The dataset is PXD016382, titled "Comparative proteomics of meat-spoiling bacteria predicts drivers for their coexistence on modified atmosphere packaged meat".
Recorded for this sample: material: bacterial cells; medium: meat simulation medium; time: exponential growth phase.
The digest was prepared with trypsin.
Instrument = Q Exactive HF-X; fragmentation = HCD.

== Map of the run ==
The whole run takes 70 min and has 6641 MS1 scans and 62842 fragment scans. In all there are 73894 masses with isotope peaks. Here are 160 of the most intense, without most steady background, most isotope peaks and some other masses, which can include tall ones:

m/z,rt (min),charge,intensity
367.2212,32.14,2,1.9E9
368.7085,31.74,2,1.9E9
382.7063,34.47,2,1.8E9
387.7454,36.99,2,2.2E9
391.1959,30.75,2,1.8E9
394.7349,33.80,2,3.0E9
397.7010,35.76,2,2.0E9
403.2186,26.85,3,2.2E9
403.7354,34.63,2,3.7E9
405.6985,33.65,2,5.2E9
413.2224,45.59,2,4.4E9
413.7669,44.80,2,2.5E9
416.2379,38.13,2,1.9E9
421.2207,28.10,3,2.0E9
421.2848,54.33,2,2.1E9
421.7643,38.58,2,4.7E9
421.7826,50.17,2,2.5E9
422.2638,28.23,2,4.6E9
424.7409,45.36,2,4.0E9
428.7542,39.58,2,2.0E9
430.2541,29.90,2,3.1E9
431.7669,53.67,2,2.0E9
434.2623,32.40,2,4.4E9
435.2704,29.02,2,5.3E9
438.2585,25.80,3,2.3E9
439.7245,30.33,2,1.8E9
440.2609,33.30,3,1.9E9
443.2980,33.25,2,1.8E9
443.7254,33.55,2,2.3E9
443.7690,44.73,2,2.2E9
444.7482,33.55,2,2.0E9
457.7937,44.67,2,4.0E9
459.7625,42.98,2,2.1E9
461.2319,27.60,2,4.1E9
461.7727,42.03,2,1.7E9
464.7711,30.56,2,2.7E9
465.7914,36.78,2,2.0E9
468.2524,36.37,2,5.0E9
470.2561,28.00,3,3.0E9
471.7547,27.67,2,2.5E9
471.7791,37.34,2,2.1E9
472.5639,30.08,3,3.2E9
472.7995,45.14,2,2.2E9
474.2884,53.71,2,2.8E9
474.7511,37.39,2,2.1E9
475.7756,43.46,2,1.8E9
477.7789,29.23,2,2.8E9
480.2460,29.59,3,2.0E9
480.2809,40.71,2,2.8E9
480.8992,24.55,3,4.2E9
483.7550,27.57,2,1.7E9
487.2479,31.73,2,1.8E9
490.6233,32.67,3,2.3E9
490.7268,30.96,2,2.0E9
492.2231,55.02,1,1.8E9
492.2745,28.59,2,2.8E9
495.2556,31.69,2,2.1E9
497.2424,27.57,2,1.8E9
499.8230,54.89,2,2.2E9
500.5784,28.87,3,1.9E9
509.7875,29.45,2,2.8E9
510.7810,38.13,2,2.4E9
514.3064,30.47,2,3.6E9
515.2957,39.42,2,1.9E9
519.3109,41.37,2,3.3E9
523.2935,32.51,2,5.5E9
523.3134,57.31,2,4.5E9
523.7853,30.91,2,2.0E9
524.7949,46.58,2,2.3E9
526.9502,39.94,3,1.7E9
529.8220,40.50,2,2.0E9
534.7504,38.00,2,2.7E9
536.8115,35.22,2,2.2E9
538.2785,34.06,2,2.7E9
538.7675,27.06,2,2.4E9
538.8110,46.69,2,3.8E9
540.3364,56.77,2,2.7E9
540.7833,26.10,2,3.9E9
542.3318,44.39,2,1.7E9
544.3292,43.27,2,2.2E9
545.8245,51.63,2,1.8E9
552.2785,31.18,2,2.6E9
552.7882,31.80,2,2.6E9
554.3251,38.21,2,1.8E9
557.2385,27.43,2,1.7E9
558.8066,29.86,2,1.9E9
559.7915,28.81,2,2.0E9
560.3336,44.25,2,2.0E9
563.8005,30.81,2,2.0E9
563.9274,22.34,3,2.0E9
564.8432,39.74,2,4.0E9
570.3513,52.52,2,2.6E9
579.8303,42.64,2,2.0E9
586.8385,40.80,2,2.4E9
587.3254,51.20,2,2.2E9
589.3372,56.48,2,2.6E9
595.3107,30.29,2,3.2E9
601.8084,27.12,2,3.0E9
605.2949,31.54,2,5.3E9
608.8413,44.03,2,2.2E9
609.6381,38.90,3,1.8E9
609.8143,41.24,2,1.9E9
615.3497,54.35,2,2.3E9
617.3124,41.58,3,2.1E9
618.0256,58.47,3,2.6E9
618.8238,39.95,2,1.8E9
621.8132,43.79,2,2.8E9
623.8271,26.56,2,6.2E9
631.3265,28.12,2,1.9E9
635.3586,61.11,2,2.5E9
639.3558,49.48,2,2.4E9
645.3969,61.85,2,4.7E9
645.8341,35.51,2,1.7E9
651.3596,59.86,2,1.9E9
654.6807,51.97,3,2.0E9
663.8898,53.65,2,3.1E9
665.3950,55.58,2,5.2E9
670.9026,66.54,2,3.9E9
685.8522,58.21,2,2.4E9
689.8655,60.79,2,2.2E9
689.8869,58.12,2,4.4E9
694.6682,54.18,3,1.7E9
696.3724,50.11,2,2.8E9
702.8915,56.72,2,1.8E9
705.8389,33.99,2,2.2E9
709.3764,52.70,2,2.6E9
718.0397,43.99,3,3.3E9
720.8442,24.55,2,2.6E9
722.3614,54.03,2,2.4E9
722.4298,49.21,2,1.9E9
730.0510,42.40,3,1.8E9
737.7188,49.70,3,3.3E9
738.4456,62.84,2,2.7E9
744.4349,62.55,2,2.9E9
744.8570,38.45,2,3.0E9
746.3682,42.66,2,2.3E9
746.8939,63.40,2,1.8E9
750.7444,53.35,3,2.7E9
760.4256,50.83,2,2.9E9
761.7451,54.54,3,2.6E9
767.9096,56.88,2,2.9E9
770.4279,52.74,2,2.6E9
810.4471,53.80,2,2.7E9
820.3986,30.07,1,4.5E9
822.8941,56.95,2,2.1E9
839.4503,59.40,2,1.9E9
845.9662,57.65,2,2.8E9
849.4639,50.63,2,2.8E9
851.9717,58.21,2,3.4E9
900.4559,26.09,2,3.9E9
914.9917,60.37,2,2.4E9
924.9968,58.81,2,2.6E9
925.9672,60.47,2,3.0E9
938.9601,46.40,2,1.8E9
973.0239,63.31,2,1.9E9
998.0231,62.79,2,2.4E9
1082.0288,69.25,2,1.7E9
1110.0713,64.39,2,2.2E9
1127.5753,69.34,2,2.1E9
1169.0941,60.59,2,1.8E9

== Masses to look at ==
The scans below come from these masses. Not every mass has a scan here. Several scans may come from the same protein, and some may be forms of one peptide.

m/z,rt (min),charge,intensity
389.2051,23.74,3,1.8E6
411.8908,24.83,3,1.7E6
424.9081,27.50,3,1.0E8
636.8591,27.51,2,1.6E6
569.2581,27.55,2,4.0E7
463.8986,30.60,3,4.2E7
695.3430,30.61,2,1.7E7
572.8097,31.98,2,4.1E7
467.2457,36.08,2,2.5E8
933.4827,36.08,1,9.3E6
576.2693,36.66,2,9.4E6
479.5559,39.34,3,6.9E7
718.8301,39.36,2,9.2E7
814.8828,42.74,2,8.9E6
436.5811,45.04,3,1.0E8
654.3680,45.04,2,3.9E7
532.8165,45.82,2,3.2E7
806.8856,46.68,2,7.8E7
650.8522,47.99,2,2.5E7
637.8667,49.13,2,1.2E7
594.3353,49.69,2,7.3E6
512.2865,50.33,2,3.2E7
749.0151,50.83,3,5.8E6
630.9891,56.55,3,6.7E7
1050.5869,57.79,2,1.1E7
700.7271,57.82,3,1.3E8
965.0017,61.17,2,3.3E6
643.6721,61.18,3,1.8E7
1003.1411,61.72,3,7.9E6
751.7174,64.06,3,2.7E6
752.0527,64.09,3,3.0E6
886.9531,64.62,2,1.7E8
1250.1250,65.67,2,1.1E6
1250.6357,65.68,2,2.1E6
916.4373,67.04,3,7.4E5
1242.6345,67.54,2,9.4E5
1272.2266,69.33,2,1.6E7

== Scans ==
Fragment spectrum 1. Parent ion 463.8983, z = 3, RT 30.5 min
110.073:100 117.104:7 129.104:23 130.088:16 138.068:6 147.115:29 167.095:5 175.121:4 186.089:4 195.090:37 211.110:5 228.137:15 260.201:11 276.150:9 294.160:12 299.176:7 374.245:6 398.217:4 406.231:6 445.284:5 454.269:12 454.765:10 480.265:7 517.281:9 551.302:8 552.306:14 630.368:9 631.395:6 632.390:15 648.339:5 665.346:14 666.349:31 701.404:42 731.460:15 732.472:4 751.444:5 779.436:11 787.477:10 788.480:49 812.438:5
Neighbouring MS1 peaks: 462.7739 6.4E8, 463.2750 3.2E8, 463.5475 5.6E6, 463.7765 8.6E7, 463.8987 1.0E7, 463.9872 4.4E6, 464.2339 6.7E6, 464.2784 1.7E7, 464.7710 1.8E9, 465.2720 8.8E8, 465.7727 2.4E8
Marked peaks: none made
Ranking: no peptide assigned

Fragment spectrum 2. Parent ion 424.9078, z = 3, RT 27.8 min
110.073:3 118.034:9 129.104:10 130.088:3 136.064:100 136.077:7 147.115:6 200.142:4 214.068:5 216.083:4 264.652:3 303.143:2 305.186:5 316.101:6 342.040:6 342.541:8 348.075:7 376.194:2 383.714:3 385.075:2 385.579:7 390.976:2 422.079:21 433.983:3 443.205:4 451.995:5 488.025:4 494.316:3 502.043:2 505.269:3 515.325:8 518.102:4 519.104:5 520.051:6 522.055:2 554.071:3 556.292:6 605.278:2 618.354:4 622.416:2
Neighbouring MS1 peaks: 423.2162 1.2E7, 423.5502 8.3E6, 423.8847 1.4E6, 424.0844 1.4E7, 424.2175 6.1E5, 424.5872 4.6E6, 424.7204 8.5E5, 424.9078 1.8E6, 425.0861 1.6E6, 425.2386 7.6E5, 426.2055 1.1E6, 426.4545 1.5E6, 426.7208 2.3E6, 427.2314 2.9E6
Marked peaks:
mz,ion
147.12,y1 +K
505.27,y4 +DDK
618.35,y5 +I
443.21,b4
556.29,b5 +L
129.10,y1-H2O
130.09,y1-NH3
Ranking:
* GRNDLVIDDKK (fairly confident, 90%)

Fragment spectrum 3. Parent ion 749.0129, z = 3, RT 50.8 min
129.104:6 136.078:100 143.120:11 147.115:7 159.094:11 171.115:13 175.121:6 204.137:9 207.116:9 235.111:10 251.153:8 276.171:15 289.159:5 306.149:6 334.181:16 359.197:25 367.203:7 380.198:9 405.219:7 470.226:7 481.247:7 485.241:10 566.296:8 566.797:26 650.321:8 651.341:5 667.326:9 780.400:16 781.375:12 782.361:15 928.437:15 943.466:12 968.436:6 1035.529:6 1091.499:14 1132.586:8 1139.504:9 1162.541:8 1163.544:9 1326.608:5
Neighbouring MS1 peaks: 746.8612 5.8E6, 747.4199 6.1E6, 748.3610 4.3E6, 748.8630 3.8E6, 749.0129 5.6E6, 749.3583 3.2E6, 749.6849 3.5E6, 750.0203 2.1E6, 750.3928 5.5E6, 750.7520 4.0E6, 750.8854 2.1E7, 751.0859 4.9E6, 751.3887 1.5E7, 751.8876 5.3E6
Marked peaks:
mz,ion
147.12,y1 +K
204.14,y2 +G
367.20,y3 +Y
481.25,y4 +N
667.33,y5 +W
782.36,y6 +D
968.44,y7 +W
1139.50,y9 +GN
251.15,b2 +IH
380.20,b3 +E
780.40,b7
943.47,b8 +Y
1163.54,b10 +YG
129.10,y1-H2O
136.08,imm(Y)
159.09,imm(W)
Ranking:
* IHEISAEYYGNWDWNYGK (confident, 99%)

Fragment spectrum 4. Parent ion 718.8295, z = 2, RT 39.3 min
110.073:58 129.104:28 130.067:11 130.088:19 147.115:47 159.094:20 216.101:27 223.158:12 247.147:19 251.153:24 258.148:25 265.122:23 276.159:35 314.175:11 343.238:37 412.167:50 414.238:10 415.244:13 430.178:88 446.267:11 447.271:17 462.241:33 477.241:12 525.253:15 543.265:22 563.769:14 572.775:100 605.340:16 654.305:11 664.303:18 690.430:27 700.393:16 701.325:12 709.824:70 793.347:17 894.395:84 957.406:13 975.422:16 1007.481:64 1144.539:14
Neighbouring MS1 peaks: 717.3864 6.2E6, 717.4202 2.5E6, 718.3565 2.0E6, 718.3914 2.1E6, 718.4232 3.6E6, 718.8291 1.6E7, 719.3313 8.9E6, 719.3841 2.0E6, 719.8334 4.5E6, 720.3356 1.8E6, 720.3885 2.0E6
Marked peaks:
mz,ion
147.12,y1 +K
276.16,y2 +E
462.24,y3 +W
664.30,y5 +SD
793.35,y6 +E
894.40,y7 +T
1007.48,y8 +L
1144.54,y9 +H
572.78,y9²⁺
654.31,y10²⁺ +Y
430.18,b3 +EYH
543.27,b4 +L
975.42,b8
129.10,y1-H2O
130.09,y1-NH3
258.15,y2-H2O
563.77,y9-H2O²⁺
412.17,b3-H2O
525.25,b4-H2O
957.41,b8-H2O
265.12,a2
709.82,precursor-H2O²⁺
223.16,internal-HL-CO
251.15,internal-HL
110.07,imm(H)
159.09,imm(W)
Ranking:
* EYHLTESDWEK (confident, 99%)

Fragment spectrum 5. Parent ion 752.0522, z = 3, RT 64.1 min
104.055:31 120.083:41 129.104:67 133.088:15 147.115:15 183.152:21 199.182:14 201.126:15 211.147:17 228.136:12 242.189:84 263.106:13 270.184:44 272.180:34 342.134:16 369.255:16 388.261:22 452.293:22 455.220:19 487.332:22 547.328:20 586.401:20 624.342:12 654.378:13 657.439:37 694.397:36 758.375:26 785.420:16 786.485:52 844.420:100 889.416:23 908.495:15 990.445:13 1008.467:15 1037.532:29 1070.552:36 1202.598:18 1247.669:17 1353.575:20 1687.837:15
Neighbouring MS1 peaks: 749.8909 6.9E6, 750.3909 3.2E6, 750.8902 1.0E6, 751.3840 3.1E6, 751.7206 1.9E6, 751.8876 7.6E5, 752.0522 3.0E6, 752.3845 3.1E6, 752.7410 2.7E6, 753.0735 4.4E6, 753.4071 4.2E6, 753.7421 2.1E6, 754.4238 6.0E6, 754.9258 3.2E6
Marked peaks:
mz,ion
147.12,y1 +K
388.26,y4 +GAL
487.33,y5 +V
586.40,y6 +V
657.44,y7 +A
786.49,y8 +E
758.38,b7
889.42,b8 +M
1353.58,b12
129.10,y1-H2O
242.19,y2-H2O
228.14,internal-VGA
270.18,internal-AVV
104.06,imm(M)
120.08,imm(F)
Ranking:
* MFAHGTIMFDSDIEAVVGALK picked at isotope +2 (fairly confident, 90%)

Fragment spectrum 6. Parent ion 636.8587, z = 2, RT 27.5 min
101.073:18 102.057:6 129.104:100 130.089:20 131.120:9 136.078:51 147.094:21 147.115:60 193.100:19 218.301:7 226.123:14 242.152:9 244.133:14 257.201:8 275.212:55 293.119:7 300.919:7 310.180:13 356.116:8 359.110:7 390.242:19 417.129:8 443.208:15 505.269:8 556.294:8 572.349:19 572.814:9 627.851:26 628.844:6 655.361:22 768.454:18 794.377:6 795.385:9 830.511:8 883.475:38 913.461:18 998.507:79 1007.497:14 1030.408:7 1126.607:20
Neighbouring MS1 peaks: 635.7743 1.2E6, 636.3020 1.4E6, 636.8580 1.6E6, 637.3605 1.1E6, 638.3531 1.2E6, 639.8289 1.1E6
Same neutral mass as scan 2, in a different charge state and at about the same time. The peaks in common include that scan's b4, b5, y1 and y4.
Marked peaks:
mz,ion
147.12,y1 +K
275.21,y2 +K
390.24,y3 +D
505.27,y4 +D
830.51,y7 +LVI
443.21,b4
556.29,b5 +L
655.36,b6 +V
768.45,b7 +I
883.48,b8 +D
998.51,b9 +D
1126.61,b10 +K
129.10,y1-H2O
130.09,y1-NH3
257.20,y2-H2O
627.85,precursor-H2O²⁺
244.13,internal-DK
Ranking:
* GRNDLVIDDKK (confident, 99%)

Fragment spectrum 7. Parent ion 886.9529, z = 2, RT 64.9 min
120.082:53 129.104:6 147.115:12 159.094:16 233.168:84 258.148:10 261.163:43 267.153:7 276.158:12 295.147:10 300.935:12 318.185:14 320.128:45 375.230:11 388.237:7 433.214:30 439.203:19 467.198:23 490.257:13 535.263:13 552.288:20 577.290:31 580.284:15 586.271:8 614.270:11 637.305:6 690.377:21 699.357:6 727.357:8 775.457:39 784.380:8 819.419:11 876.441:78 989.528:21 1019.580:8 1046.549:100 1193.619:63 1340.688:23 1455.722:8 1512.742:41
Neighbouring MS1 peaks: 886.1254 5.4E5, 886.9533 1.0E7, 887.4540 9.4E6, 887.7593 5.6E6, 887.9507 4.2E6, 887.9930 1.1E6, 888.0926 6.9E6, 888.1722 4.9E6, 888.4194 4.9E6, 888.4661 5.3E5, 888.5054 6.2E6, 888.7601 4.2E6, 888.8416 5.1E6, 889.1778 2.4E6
Marked peaks:
mz,ion
147.12,y1 +K
276.16,y2 +E
375.23,y3 +V
490.26,y4 +D
577.29,y5 +S
690.38,y6 +I
819.42,y7 +E
876.44,y8 +G
989.53,y9 +L
1046.55,y10 +G
1193.62,y11 +F
1340.69,y12 +F
1455.72,y13 +D
1512.74,y14 +G
261.16,b2 +IF
318.19,b3 +G
433.21,b4 +D
580.28,b5 +F
727.36,b6 +F
784.38,b7 +G
129.10,y1-H2O
258.15,y2-H2O
233.17,a2
552.29,a5
699.36,a6
267.15,internal-FF-CO
295.15,internal-FF
320.13,internal-FGD
467.20,internal-FGDF
120.08,imm(F)
Ranking:
* IFGDFFGLGEISDVEK (confident, 99%)

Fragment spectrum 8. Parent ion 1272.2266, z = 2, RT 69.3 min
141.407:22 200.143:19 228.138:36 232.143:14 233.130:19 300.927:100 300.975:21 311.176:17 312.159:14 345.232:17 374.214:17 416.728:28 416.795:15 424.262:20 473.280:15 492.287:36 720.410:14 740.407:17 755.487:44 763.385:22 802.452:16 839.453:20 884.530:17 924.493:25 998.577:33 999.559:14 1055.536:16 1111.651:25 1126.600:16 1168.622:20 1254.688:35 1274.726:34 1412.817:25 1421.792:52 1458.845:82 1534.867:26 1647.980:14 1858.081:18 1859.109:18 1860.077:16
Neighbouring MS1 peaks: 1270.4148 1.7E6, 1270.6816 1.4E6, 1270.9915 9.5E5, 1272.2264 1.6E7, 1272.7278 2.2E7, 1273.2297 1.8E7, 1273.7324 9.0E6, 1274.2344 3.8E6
Marked peaks:
mz,ion
232.14,y2 +GR
345.23,y3 +I
755.49,y7
884.53,y8 +E
998.58,y9 +N
1111.65,y10 +I
1274.73,y11 +Y
1421.79,y12 +F
1534.87,y13 +L
1647.98,y14 +L
1858.08,y16 +PI
228.14,b2 +NL
311.18,b3-H2O
312.16,b3-NH3
424.26,b4-H2O
200.14,a2
Ranking:
* NLTLDEPILLFYINEPSIIIGR (fairly confident, 90%)

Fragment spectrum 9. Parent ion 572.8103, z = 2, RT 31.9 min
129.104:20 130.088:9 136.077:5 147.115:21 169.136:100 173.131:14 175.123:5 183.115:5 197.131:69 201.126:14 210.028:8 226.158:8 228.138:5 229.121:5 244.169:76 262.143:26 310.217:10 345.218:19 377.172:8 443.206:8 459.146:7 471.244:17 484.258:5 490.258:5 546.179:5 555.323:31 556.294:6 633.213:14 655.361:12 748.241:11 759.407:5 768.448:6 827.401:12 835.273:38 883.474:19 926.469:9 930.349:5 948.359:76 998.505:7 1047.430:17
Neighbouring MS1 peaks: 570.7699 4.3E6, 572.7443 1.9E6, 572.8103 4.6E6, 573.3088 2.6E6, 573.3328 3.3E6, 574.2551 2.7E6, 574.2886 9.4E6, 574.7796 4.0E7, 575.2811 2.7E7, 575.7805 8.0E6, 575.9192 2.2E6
Relative to scan 2, the neutral mass is about 128.10 Da lighter. Recurring here: scan 2's b4, b5 and y1. Shifted by that mass: scan 2's y4 to 377.17 (y3 here), y5 to 490.26 (y4 here).
Marked peaks:
mz,ion
147.12,y1 +K
262.14,y2 +D
377.17,y3 +D
490.26,y4 +I
443.21,b4
556.29,b5 +L
655.36,b6 +V
768.45,b7 +I
883.47,b8 +D
998.51,b9 +D
129.10,y1-H2O
130.09,y1-NH3
Ranking:
* GRNDLVIDDK (confident, 99%)

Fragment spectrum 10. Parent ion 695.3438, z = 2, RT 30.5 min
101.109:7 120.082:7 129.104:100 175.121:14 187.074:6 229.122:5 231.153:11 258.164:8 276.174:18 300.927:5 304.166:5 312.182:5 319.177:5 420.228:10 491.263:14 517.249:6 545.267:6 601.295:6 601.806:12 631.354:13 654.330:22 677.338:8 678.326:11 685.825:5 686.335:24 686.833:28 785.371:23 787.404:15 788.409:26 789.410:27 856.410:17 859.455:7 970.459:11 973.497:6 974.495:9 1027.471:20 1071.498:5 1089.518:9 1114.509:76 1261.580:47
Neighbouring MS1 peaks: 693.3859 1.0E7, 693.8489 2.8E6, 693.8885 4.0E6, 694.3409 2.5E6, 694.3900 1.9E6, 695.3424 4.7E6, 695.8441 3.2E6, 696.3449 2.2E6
Marked peaks:
mz,ion
175.12,y1 +R
319.18,y3 +SG
491.26,y5 +AT
654.33,y6 +Y
785.37,y7 +M
856.41,y8 +A
1027.47,y10 +GN
1114.51,y11 +S
1261.58,y12 +F
276.17,b2 +KF
420.23,b4 +SG
970.46,b9
1071.50,b10 +T
258.16,b2-H2O
517.25,b5-NH3
101.11,a1
686.34,precursor-H2O²⁺
686.83,precursor-NH3²⁺
120.08,imm(F)
Ranking:
* KFSGNAMYATSGR (confident, 99%)

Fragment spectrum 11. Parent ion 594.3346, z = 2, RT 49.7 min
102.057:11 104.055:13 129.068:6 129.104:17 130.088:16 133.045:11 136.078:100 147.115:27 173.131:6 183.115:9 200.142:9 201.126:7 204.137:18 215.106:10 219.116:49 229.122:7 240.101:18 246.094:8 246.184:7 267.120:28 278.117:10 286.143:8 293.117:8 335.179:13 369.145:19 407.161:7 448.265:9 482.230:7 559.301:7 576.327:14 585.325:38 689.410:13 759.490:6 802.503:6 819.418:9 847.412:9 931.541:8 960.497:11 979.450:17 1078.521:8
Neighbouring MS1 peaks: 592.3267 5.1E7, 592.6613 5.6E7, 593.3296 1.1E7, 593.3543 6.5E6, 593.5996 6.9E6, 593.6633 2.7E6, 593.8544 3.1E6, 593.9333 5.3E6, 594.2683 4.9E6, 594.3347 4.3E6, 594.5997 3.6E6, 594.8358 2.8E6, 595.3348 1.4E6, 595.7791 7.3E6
Marked peaks:
mz,ion
147.12,y1 +K
204.14,y2 +G
335.18,y3 +M
448.27,y4 +L
576.33,y5 +Q
689.41,y6 +I
802.50,y7 +L
931.54,y8 +E
129.10,y1-H2O
130.09,y1-NH3
559.30,y5-NH3
240.10,b2-NH3
369.15,b3-NH3
482.23,b4-NH3
585.33,precursor-H2O²⁺
102.06,imm(E)
104.06,imm(M)
Ranking:
* QQELIQLMGK (confident, 99%)

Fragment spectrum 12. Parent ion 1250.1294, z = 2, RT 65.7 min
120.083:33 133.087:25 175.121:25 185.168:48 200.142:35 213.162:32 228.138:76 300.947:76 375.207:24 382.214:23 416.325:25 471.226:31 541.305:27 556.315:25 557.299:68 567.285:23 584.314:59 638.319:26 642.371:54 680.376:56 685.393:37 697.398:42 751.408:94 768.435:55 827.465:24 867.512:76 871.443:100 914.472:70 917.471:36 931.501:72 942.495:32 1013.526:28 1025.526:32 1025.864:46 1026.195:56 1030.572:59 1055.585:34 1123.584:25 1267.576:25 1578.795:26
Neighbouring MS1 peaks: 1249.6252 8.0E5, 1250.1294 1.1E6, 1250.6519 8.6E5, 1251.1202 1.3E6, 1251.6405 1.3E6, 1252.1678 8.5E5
Marked peaks:
mz,ion
557.30,y5
685.39,y6 +K
827.47,y8 +AA
942.50,y9 +D
1055.59,y10 +L
228.14,b2 +NI
375.21,b3 +F
200.14,a2
120.08,imm(F)
Ranking:
* NIFM[+15.9949]NQDASFFILDAAKPVLND (fairly confident, 90%)

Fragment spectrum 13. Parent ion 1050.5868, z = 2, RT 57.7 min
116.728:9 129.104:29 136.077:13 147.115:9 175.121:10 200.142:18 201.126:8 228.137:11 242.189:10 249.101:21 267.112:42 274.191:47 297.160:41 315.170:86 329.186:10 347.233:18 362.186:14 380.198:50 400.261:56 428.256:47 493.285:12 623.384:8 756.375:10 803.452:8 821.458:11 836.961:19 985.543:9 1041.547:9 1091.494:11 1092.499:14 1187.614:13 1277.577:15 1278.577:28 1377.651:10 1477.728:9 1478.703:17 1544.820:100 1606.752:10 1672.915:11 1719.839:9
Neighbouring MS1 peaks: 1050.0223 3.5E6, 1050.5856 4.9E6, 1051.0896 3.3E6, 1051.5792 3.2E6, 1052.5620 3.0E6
Marked peaks:
mz,ion
147.12,y1 +K
347.23,y3 +SI
623.38,y5 +YI
985.54,y8 +AYQ
1187.61,y10 +SD
1544.82,y13 +PFL
1672.92,y14 +K
836.96,y14²⁺
201.13,b2 +VT
315.17,b3 +N
428.26,b4 +I
129.10,y1-H2O
242.19,y2-H2O
297.16,b3-H2O
400.26,a4
200.14,internal-NI-CO
228.14,internal-NI
329.19,internal-TNI
136.08,imm(Y)
Ranking:
* VTNIKPFLSDAYQYISIK (confident, 99%)

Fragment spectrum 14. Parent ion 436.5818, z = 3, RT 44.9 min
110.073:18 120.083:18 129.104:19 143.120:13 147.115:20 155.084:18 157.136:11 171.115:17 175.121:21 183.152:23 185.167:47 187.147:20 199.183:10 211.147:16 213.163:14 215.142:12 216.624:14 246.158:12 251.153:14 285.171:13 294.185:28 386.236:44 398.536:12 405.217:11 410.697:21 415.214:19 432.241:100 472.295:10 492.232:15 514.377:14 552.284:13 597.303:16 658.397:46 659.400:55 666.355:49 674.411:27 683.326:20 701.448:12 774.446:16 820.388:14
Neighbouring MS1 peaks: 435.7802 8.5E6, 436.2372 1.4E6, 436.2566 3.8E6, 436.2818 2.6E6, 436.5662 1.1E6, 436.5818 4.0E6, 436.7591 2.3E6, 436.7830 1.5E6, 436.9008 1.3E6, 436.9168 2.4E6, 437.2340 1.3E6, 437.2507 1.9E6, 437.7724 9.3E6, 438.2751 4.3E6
Marked peaks:
mz,ion
147.12,y1 +K
294.19,y2 +F
666.36,y6
285.17,b2 +QR
432.24,b3 +F
216.62,b3²⁺
129.10,y1-H2O
405.22,y3-H2O
415.21,b3-NH3
120.08,imm(F)
Ranking:
* QRFPIGSVEFK (confident, 99%)

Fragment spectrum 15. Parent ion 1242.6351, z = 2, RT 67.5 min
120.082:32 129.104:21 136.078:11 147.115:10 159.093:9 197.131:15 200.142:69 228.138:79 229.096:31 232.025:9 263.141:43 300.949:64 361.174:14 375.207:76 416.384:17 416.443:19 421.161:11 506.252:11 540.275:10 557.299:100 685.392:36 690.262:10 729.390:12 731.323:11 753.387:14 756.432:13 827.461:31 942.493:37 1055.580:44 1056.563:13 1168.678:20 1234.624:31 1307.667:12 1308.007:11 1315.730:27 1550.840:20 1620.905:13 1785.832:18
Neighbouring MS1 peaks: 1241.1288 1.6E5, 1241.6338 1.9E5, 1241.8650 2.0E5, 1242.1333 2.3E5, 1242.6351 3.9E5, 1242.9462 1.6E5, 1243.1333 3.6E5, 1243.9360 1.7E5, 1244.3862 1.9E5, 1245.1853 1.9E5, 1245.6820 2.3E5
Marked peaks:
mz,ion
361.17,y3 +LND
557.30,y5 +PV
685.39,y6 +K
756.43,y7 +A
827.46,y8 +A
942.49,y9 +D
1055.58,y10 +L
1168.68,y11 +I
1315.73,y12 +F
1620.91,y15 +ASF
228.14,b2 +NI
375.21,b3 +F
506.25,b4 +M
540.28,y5-NH3
731.32,b6-NH3
200.14,a2
197.13,internal-PV
120.08,imm(F)
Ranking:
* NIFMNQDASFFILDAAKPVLND picked at isotope +1 (fairly confident, 95%)

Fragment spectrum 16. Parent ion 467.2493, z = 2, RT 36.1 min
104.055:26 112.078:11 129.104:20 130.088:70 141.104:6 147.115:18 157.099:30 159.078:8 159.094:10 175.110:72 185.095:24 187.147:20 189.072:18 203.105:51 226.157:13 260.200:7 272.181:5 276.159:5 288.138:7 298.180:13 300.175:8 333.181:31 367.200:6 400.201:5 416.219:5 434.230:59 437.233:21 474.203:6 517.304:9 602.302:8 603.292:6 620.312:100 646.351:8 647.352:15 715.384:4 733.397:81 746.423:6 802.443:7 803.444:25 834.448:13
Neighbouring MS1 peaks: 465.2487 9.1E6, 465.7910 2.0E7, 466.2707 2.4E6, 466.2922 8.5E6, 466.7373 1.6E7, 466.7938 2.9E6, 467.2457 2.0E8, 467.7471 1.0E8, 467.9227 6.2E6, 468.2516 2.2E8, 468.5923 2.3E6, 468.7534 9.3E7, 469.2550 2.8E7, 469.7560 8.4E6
Marked peaks:
mz,ion
147.12,y1 +K
260.20,y2 +L
517.30,y5 +GAE
646.35,y6 +E
802.44,y8 +GV
189.07,b2 +MG
288.14,b3 +V
474.20,b5 +EG
129.10,y1-H2O
130.09,y1-NH3
104.06,imm(M)
Ranking:
* MGVEGAELK (fairly confident, 90%)

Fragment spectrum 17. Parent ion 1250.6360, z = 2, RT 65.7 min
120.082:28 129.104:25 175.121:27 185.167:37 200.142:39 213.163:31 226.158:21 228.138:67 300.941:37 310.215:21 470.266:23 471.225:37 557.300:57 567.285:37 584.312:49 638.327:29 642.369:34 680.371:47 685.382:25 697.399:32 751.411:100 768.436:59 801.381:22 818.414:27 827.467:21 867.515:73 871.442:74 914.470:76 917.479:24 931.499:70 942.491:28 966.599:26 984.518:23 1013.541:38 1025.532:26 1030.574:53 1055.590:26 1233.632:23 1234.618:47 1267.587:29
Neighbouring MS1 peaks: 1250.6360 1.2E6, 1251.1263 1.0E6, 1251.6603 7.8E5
Marked peaks:
mz,ion
557.30,y5
685.38,y6 +K
827.47,y8 +AA
942.49,y9 +D
1055.59,y10 +L
228.14,b2 +NI
1267.59,b11-CH4SO
200.14,a2
120.08,imm(F)
Ranking:
* NIFM[+15.9949]NQDASFFILDAAKPVLND picked at isotope +1 (leaning, 80%)

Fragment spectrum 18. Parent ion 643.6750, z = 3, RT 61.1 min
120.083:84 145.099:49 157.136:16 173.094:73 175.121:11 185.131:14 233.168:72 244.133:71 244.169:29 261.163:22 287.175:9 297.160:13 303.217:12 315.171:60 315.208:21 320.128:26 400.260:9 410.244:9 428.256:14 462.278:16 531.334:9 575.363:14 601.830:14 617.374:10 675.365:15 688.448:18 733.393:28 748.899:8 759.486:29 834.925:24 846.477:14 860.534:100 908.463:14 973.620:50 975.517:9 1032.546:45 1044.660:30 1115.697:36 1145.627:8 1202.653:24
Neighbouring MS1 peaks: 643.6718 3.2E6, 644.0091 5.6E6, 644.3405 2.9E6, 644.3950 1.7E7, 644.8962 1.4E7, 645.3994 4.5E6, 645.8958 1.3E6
Compared with scan 7, this peptide measures about 156.11 Da heavier. Recurring here: scan 7's b2. Moved by the same mass: that scan's y3 to 531.33 (y4 here), y5 to 733.39 (y6 here), y6 to 846.48 (y7 here), y7 to 975.52 (y8 here), y8 to 1032.55 (y9 here).
Marked peaks:
mz,ion
175.12,y1 +R
303.22,y2 +K
531.33,y4 +VE
733.39,y6 +SD
846.48,y7 +I
975.52,y8 +E
1032.55,y9 +G
1145.63,y10 +L
1202.65,y11 +G
601.83,y11²⁺
675.37,y12²⁺ +F
748.90,y13²⁺ +F
834.93,y15²⁺ +GD
908.46,y16²⁺ +F
261.16,b2 +IF
315.17,y5-NH3²⁺
233.17,a2
320.13,internal-FGD
120.08,imm(F)
Ranking:
* IFGDFFGLGEISDVEKR (confident, 99%)

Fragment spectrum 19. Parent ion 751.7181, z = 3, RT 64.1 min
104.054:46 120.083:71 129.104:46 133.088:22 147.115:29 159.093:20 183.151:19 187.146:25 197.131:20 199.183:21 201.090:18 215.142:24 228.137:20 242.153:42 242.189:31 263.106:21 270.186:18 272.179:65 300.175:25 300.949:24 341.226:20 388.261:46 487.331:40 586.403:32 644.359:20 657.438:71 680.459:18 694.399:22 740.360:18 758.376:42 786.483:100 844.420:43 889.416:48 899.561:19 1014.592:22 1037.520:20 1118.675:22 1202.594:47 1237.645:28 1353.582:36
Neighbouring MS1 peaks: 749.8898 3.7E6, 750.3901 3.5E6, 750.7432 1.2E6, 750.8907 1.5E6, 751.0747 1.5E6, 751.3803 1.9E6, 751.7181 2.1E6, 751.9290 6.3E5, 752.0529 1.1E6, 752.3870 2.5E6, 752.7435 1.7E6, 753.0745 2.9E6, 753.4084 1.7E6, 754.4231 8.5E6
Marked peaks:
mz,ion
147.12,y1 +K
388.26,y4 +GAL
487.33,y5 +V
586.40,y6 +V
657.44,y7 +A
786.48,y8 +E
899.56,y9 +I
1014.59,y10 +D
758.38,b7
889.42,b8 +M
1353.58,b12
129.10,y1-H2O
242.19,y2-H2O
740.36,b7-H2O
187.15,internal-TI-CO
197.13,internal-TI-H2O
201.09,internal-EA
215.14,internal-TI
228.14,internal-VGA
242.15,internal-GAL
263.11,internal-FD
270.19,internal-AVV
104.05,imm(M)
120.08,imm(F)
Ranking:
* MFAHGTIMFDSDIEAVVGALK picked at isotope +1 (confident, 99%)

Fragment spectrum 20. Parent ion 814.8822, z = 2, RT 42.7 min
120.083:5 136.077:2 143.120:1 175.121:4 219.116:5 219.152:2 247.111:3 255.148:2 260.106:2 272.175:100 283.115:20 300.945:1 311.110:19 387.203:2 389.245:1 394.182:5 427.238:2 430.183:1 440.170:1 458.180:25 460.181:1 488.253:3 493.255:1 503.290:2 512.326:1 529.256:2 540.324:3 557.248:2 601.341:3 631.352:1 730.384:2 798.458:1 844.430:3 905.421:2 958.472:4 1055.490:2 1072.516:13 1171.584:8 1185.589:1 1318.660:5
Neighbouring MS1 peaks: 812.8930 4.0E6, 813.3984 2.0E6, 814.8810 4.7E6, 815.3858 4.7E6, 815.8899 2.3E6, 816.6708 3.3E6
Marked peaks:
mz,ion
175.12,y1 +R
272.18,y2 +P
387.20,y3 +D
488.25,y4 +T
601.34,y5 +I
730.38,y6 +E
844.43,y7 +N
958.47,y8 +N
1072.52,y9 +N
1171.58,y10 +V
1318.66,y11 +F
311.11,b2 +M[+15.9949]Y
458.18,b3 +F
557.25,b4 +V
255.15,y2-NH3
1055.49,y9-NH3
247.11,b2-CH4SO
394.18,b3-CH4SO
440.17,b3-H2O
493.26,b4-CH4SO
283.12,a2
430.18,a3
529.26,a4
120.08,imm(F)
136.08,imm(Y)
Ranking:
* M[+15.9949]YFVNNNEITDPR (confident, 99%)

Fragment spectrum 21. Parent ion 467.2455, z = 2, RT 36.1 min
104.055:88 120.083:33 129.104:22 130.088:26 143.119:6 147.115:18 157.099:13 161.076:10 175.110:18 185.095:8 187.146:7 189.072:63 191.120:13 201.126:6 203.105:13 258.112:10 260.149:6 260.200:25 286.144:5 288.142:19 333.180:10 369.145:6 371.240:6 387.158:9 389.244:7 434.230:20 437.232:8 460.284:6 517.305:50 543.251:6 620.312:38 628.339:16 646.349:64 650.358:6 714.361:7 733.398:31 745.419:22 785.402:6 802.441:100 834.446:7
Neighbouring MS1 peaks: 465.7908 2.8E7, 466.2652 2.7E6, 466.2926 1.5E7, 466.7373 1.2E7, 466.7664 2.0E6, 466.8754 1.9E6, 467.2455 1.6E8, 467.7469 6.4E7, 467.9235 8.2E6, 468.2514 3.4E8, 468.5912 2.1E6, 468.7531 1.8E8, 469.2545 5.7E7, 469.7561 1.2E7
Same precursor as scan 16 and at about the same time. Recurring here: that scan's b2, b3, y1, y2, y5, y6 and y8.
Marked peaks:
mz,ion
147.12,y1 +K
260.20,y2 +L
389.24,y3 +E
460.28,y4 +A
517.31,y5 +G
646.35,y6 +E
745.42,y7 +V
802.44,y8 +G
189.07,b2 +MG
288.14,b3 +V
129.10,y1-H2O
130.09,y1-NH3
628.34,y6-H2O
161.08,a2
260.15,a3
157.10,internal-GV
258.11,internal-EGA
286.14,internal-GVE
387.16,internal-EGAE
104.06,imm(M)
Ranking:
* MGVEGAELK (confident, 99%)

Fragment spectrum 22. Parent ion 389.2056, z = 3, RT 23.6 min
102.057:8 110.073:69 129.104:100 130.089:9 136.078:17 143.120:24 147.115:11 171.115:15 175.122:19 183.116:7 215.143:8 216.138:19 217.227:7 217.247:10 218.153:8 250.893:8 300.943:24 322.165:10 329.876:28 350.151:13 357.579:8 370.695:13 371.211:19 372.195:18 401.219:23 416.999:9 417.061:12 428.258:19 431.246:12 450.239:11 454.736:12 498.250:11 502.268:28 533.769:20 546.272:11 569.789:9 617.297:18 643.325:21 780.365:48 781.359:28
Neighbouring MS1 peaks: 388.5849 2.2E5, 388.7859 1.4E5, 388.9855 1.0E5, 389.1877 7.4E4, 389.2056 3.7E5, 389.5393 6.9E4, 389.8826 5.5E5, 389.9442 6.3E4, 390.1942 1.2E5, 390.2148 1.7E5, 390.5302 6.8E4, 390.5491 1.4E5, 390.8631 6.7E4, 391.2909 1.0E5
Marked peaks:
mz,ion
175.12,y1 +R
401.22,y3 +PE
502.27,y4 +T
617.30,y5 +D
780.37,y6 +Y
454.74,y7²⁺ +K
498.25,y8²⁺ +S
533.77,y9²⁺ +A
171.12,b2 +VA
143.12,a2
450.24,internal-ASKY
102.06,imm(E)
136.08,imm(Y)
Ranking:
* VASKYDTPER (confident, 99%)

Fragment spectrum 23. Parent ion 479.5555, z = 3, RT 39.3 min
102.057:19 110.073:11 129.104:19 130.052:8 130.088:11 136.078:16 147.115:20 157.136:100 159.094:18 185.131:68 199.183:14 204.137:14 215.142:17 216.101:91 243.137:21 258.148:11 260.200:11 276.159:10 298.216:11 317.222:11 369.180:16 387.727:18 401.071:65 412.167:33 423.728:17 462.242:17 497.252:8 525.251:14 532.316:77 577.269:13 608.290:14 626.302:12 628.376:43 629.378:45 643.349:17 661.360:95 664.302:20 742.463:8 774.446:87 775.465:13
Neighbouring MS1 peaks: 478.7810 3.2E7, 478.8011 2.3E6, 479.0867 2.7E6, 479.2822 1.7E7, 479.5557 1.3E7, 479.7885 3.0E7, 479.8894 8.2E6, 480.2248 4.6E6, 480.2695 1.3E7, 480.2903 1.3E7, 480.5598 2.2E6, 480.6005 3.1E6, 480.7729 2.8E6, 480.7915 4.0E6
The same neutral mass as scan 4, at another charge and at about the same time. Shared peaks include that scan's y1, y2, y3 and y5.
Marked peaks:
mz,ion
147.12,y1 +K
276.16,y2 +E
462.24,y3 +W
577.27,y4 +D
664.30,y5 +S
129.10,y1-H2O
130.09,y1-NH3
258.15,y2-H2O
412.17,b3-H2O
525.25,b4-H2O
626.30,b5-H2O
102.06,a1
110.07,imm(H)
136.08,imm(Y)
159.09,imm(W)
Ranking:
* EYHLTESDWEK (confident, 99%)
Probably co-isolated: ALIEGGTLGK [z=2] - b2 185.13, y2 204.14, b3 298.22, y3 317.22, y6 532.32, y7 661.36, y8 774.45

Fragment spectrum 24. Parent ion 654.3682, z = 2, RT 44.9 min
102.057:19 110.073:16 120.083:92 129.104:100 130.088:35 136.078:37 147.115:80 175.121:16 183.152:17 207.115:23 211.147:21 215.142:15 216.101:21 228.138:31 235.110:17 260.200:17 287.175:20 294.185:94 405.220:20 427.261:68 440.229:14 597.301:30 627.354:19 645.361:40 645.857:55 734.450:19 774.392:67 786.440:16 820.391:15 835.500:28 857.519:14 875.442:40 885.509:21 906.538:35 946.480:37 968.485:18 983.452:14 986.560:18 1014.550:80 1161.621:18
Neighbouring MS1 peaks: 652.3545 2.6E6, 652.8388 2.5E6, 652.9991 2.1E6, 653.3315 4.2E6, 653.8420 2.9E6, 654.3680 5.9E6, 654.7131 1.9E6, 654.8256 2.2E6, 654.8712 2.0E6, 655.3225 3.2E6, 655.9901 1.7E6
Marked peaks:
mz,ion
147.12,y1 +K
294.19,y2 +F
786.44,b7
885.51,b8 +V
1014.55,b9 +E
1161.62,b10 +F
129.10,y1-H2O
130.09,y1-NH3
405.22,y3-H2O
986.56,a9
645.36,precursor-H2O²⁺
645.86,precursor-NH3²⁺
183.15,internal-PI-CO
211.15,internal-PI
102.06,imm(E)
120.08,imm(F)
Ranking:
* QRFPIGSVEFK (fairly confident, 90%)
Probably co-isolated: GASFATPNMGDIK [z=2] - b3 216.10, y2 260.20, y7 774.39, y8 875.44, y9 946.48

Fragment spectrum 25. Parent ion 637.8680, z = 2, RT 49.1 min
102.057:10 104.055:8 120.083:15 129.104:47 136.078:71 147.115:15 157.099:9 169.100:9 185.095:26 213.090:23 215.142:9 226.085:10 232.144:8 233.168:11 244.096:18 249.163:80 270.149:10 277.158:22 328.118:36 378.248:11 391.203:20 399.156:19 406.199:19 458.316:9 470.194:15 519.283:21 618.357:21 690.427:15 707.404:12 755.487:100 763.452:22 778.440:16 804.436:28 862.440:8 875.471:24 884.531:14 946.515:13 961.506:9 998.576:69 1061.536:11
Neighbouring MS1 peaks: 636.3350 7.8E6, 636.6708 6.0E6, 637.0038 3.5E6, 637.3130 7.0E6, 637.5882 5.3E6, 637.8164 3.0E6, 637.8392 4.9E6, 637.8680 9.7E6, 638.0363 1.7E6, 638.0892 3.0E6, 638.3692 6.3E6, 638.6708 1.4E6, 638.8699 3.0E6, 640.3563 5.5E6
Against scan 8, this peptide measures about 1268.72 Da lighter. The peaks in common include that scan's y2, y7, y8 and y9.
Marked peaks:
mz,ion
232.14,y2 +GR
458.32,y4 +II
755.49,y7 +PSI
378.25,y7²⁺
884.53,y8 +E
998.58,y9 +N
277.16,b2 +YI
391.20,b3 +N
249.16,a2
157.10,internal-PS-CO
185.10,internal-PS
226.09,internal-NE-H2O
244.10,internal-NE
102.06,imm(E)
136.08,imm(Y)
Ranking:
* YINEPSIIIGR (confident, 99%)

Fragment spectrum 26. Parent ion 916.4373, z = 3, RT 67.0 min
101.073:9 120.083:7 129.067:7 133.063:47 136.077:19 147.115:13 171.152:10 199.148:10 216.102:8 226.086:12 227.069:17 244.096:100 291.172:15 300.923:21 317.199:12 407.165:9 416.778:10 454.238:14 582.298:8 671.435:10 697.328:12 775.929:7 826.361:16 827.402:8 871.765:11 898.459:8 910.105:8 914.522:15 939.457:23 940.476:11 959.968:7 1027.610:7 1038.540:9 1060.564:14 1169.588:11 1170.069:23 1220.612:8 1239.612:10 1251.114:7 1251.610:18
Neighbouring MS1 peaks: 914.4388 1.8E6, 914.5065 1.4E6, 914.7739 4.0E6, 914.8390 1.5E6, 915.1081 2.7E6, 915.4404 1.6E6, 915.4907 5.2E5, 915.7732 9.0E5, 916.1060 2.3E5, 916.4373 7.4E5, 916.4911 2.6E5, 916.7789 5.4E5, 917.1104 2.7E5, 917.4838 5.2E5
Marked peaks: none made
Ranking: no reliable match

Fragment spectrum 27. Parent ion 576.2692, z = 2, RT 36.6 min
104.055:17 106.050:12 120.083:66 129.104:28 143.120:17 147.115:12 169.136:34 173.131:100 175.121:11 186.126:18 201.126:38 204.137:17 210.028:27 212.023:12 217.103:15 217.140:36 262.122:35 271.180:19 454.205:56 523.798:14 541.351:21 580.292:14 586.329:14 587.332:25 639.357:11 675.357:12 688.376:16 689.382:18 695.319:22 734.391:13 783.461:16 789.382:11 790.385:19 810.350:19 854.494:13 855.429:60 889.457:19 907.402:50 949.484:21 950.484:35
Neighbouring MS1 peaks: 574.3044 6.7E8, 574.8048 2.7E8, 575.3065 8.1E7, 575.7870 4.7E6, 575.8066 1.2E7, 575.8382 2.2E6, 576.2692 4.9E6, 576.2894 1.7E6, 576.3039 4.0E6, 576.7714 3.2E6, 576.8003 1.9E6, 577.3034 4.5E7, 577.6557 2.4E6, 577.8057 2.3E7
Marked peaks:
mz,ion
175.12,y1 +R
580.29,y5
695.32,y6 +D
810.35,y7 +D
907.40,y8 +P
454.21,y8²⁺
217.14,a2
104.06,imm(M)
120.08,imm(F)
Ranking:
* IMPDDGNSFR (confident, 99%)

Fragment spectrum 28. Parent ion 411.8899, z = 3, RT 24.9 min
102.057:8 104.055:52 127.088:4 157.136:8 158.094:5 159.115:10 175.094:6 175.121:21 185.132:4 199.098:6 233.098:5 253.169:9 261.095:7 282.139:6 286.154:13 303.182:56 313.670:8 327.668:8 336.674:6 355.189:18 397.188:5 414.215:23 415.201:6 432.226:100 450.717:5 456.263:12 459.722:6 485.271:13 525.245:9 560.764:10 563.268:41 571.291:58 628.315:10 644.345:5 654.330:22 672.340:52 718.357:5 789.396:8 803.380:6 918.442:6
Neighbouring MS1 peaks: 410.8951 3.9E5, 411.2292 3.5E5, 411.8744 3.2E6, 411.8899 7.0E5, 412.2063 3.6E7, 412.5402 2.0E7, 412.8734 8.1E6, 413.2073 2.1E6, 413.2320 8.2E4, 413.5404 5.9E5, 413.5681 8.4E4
Marked peaks:
mz,ion
175.12,y1 +R
158.09,y1-NH3
286.15,a3
Ranking:
* QQGQKPGSTFR (doubtful, 35%)
* LGHAYIFEGAR (doubtful, 20%)
Another sequence also explains some of the peaks.

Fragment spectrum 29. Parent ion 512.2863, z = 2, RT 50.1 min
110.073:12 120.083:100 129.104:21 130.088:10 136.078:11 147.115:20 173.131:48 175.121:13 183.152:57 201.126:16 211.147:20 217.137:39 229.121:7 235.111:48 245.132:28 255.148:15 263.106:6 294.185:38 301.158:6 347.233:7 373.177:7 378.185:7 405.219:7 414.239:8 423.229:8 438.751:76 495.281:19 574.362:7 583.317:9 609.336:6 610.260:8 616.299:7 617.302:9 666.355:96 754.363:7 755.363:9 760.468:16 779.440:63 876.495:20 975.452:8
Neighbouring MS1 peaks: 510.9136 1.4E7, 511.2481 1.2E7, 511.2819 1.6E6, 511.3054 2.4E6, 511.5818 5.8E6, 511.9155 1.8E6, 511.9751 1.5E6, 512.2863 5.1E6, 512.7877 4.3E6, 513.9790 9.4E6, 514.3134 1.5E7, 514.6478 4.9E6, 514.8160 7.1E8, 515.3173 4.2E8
Relative to scan 14, the neutral mass is about 284.17 Da lighter. The peaks in common include that scan's y1, y2 and y6.
Marked peaks:
mz,ion
147.12,y1 +K
294.19,y2 +F
423.23,y3 +E
609.34,y5 +SV
666.36,y6 +G
779.44,y7 +I
876.50,y8 +P
438.75,y8²⁺
245.13,b2 +FP
129.10,y1-H2O
130.09,y1-NH3
405.22,y3-H2O
217.14,a2
183.15,internal-PI-CO
201.13,internal-VE-CO
211.15,internal-PI
229.12,internal-VE
373.18,internal-GSVE
583.32,internal-PIGSVE
120.08,imm(F)
Ranking:
* FPIGSVEFK (confident, 99%)

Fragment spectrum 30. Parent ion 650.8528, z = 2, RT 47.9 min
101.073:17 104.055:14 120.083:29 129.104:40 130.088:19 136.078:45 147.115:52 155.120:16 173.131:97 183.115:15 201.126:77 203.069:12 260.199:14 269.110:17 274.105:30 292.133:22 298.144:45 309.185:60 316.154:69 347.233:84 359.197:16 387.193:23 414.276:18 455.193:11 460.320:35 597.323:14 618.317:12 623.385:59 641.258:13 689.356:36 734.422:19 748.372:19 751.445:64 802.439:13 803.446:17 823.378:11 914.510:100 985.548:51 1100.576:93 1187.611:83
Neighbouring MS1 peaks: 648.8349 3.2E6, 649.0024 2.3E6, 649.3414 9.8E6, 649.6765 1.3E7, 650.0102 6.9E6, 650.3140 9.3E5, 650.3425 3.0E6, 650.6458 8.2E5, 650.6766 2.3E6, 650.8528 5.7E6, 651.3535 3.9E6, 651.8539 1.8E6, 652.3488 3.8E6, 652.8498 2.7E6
Relative to scan 13, this peptide measures about 799.47 Da lighter. The peaks in common include scan 13's y1, y3, y5, y8 and y10.
Marked peaks:
mz,ion
147.12,y1 +K
260.20,y2 +I
347.23,y3 +S
460.32,y4 +I
623.39,y5 +Y
751.45,y6 +Q
914.51,y7 +Y
985.55,y8 +A
1100.58,y9 +D
1187.61,y10 +S
201.13,b2 +LS
316.15,b3 +D
387.19,b4 +A
129.10,y1-H2O
130.09,y1-NH3
734.42,y6-NH3
183.12,b2-H2O
298.14,b3-H2O
823.38,b7-H2O
173.13,a2
359.20,a4
203.07,internal-SD
274.11,internal-SDA
292.13,internal-YQ
101.07,imm(Q)
136.08,imm(Y)
Ranking:
* LSDAYQYISIK (confident, 99%)

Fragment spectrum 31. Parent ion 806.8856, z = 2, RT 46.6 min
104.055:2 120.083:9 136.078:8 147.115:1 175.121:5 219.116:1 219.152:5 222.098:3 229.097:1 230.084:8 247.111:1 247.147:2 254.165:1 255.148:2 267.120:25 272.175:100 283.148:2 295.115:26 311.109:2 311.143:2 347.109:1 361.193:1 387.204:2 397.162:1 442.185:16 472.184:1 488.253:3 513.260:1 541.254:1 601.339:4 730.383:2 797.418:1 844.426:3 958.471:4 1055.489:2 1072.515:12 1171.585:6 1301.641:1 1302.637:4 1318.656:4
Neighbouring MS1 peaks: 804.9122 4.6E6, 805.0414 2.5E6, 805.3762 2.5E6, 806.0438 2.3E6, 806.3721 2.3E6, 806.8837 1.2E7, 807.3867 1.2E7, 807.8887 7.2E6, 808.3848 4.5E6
Compared with scan 20, the neutral mass is about 15.99 Da lighter. Shared peaks include that scan's y4, y5, y6, y7, y8, y9, y10 and y11. Moved by the same mass: that scan's b2 to 295.12, b3 to 442.19, b4 to 541.25.
Marked peaks:
mz,ion
175.12,y1 +R
272.18,y2 +P
387.20,y3 +D
488.25,y4 +T
601.34,y5 +I
730.38,y6 +E
844.43,y7 +N
958.47,y8 +N
1072.52,y9 +N
1171.59,y10 +V
1318.66,y11 +F
295.12,b2 +MY
442.19,b3 +F
541.25,b4 +V
254.17,y2-H2O
255.15,y2-NH3
1055.49,y9-NH3
1301.64,y11-NH3
267.12,a2
513.26,a4
219.15,internal-FV-CO
229.10,internal-NN
247.15,internal-FV
283.15,internal-YF-CO
311.14,internal-YF
361.19,internal-FVN
472.18,internal-NNNE
104.06,imm(M)
120.08,imm(F)
136.08,imm(Y)
Ranking:
* MYFVNNNEITDPR (confident, 99%)

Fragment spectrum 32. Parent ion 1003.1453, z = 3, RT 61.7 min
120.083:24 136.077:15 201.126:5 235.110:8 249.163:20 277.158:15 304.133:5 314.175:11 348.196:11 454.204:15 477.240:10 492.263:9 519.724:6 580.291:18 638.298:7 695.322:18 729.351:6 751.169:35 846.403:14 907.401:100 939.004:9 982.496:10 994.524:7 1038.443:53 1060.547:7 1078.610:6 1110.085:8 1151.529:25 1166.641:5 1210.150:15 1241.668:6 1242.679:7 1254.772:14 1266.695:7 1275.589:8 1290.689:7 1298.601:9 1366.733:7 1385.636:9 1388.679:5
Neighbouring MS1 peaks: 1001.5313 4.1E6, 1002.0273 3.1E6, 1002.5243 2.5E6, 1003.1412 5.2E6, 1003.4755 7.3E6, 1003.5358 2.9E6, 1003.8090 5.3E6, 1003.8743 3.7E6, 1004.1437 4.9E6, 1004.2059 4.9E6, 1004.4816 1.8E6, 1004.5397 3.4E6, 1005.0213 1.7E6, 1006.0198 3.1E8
Relative to scan 27, this peptide measures about 1855.89 Da heavier. Shared peaks include scan 27's y5, y6, y8 and y8²⁺.
Marked peaks:
mz,ion
580.29,y5
695.32,y6 +D
907.40,y8 +PD
454.20,y8²⁺
1038.44,y9 +M
519.72,y9²⁺
1151.53,y10 +I
1298.60,y11 +F
1385.64,y12 +S
201.13,b2 +LS
1275.59,b13
638.30,b13²⁺
1388.68,b14 +L
729.35,b15-H2O²⁺
846.40,b17-H2O²⁺
235.11,internal-SF
348.20,internal-LSF
120.08,imm(F)
136.08,imm(Y)
Ranking:
* LSGGGAVYHDFGNLSFSFIMPDDGNSFR (fairly confident, 90%)

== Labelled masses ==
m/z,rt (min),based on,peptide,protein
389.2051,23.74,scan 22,VASKYDTPER,Methyltransferase domain-containing protein (A0AAW9K066)
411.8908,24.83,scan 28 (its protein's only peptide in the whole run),QQGQKPGSTFR (only a guess),"glnR, if the peptide is right (rests on one peptide)"
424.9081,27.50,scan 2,GRNDLVIDDKK,lipoate--protein ligase (A0AAW9K2E4)
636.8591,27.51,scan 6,GRNDLVIDDKK,lipoate--protein ligase (A0AAW9K2E4)
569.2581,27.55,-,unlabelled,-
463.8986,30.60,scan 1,unlabelled,-
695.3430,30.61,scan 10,KFSGNAMYATSGR,lipoate--protein ligase (A0AAW9K2E4)
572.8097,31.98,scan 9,GRNDLVIDDK,lipoate--protein ligase (A0AAW9K2E4)
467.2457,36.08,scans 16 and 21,MGVEGAELK,lipoate--protein ligase (A0AAW9K2E4)
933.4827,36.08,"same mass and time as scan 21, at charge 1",MGVEGAELK,lipoate--protein ligase (A0AAW9K2E4)
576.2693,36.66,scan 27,IMPDDGNSFR,lipoate--protein ligase (A0AAW9K2E4)
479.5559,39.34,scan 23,EYHLTESDWEK,lipoate--protein ligase (A0AAW9K2E4)
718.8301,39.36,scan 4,EYHLTESDWEK,lipoate--protein ligase (A0AAW9K2E4)
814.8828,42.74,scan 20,M[+15.9949]YFVNNNEITDPR,lipoate--protein ligase (A0AAW9K2E4)
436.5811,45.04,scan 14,QRFPIGSVEFK,lipoate--protein ligase (A0AAW9K2E4)
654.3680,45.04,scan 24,QRFPIGSVEFK,lipoate--protein ligase (A0AAW9K2E4)
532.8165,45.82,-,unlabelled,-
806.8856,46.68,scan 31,MYFVNNNEITDPR,lipoate--protein ligase (A0AAW9K2E4)
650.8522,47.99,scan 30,LSDAYQYISIK,lipoate--protein ligase (A0AAW9K2E4)
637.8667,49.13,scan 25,YINEPSIIIGR,lipoate--protein ligase (A0AAW9K2E4)
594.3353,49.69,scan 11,QQELIQLMGK,Methyltransferase domain-containing protein (A0AAW9K066)
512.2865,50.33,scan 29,FPIGSVEFK,lipoate--protein ligase (A0AAW9K2E4)
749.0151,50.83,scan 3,IHEISAEYYGNWDWNYGK,lipoate--protein ligase (A0AAW9K2E4)
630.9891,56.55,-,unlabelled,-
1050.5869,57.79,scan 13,VTNIKPFLSDAYQYISIK,lipoate--protein ligase (A0AAW9K2E4)
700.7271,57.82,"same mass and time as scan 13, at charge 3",VTNIKPFLSDAYQYISIK,lipoate--protein ligase (A0AAW9K2E4)
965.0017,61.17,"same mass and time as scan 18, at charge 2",IFGDFFGLGEISDVEKR,lipoate--protein ligase (A0AAW9K2E4)
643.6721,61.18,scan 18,IFGDFFGLGEISDVEKR,lipoate--protein ligase (A0AAW9K2E4)
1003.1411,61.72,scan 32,LSGGGAVYHDFGNLSFSFIMPDDGNSFR,lipoate--protein ligase (A0AAW9K2E4)
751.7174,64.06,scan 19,MFAHGTIMFDSDIEAVVGALK picked at isotope +1,lipoate--protein ligase (A0AAW9K2E4)
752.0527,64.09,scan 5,MFAHGTIMFDSDIEAVVGALK picked at isotope +2,lipoate--protein ligase (A0AAW9K2E4)
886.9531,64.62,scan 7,IFGDFFGLGEISDVEK,lipoate--protein ligase (A0AAW9K2E4)
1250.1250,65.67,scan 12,NIFM[+15.9949]NQDASFFILDAAKPVLND,Methyltransferase domain-containing protein (A0AAW9K066)
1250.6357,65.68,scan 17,NIFM[+15.9949]NQDASFFILDAAKPVLND picked at isotope +1 (uncertain),"Methyltransferase domain-containing protein (A0AAW9K066), if the peptide is right"
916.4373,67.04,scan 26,unlabelled,-
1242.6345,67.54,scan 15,NIFMNQDASFFILDAAKPVLND picked at isotope +1,Methyltransferase domain-containing protein (A0AAW9K066)
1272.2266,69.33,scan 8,NLTLDEPILLFYINEPSIIIGR,lipoate--protein ligase (A0AAW9K2E4)

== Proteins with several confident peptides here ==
- Scans 2, 3, 4, 5, 6, 7, 8, 9, 10, 13, 14, 16, 18, 19, 20, 21, 23, 24, 25, 27, 29, 30, 31 and 32: 18 peptides of lipoate--protein ligase (RAK27_07330, A0AAW9K2E4). These scans cover residues 1-13, 25-46, 70-97, 113-165, 183-200, 221-249, 259-269 and 282-298 of its 335 residues.
- Scans 11, 12, 15 and 22: 3 peptides of Methyltransferase domain-containing protein (RAK27_00690, A0AAW9K066). These scans cover residues 10-19, 159-168 and 184-205 of its 205 residues. Scan 17 may belong here too.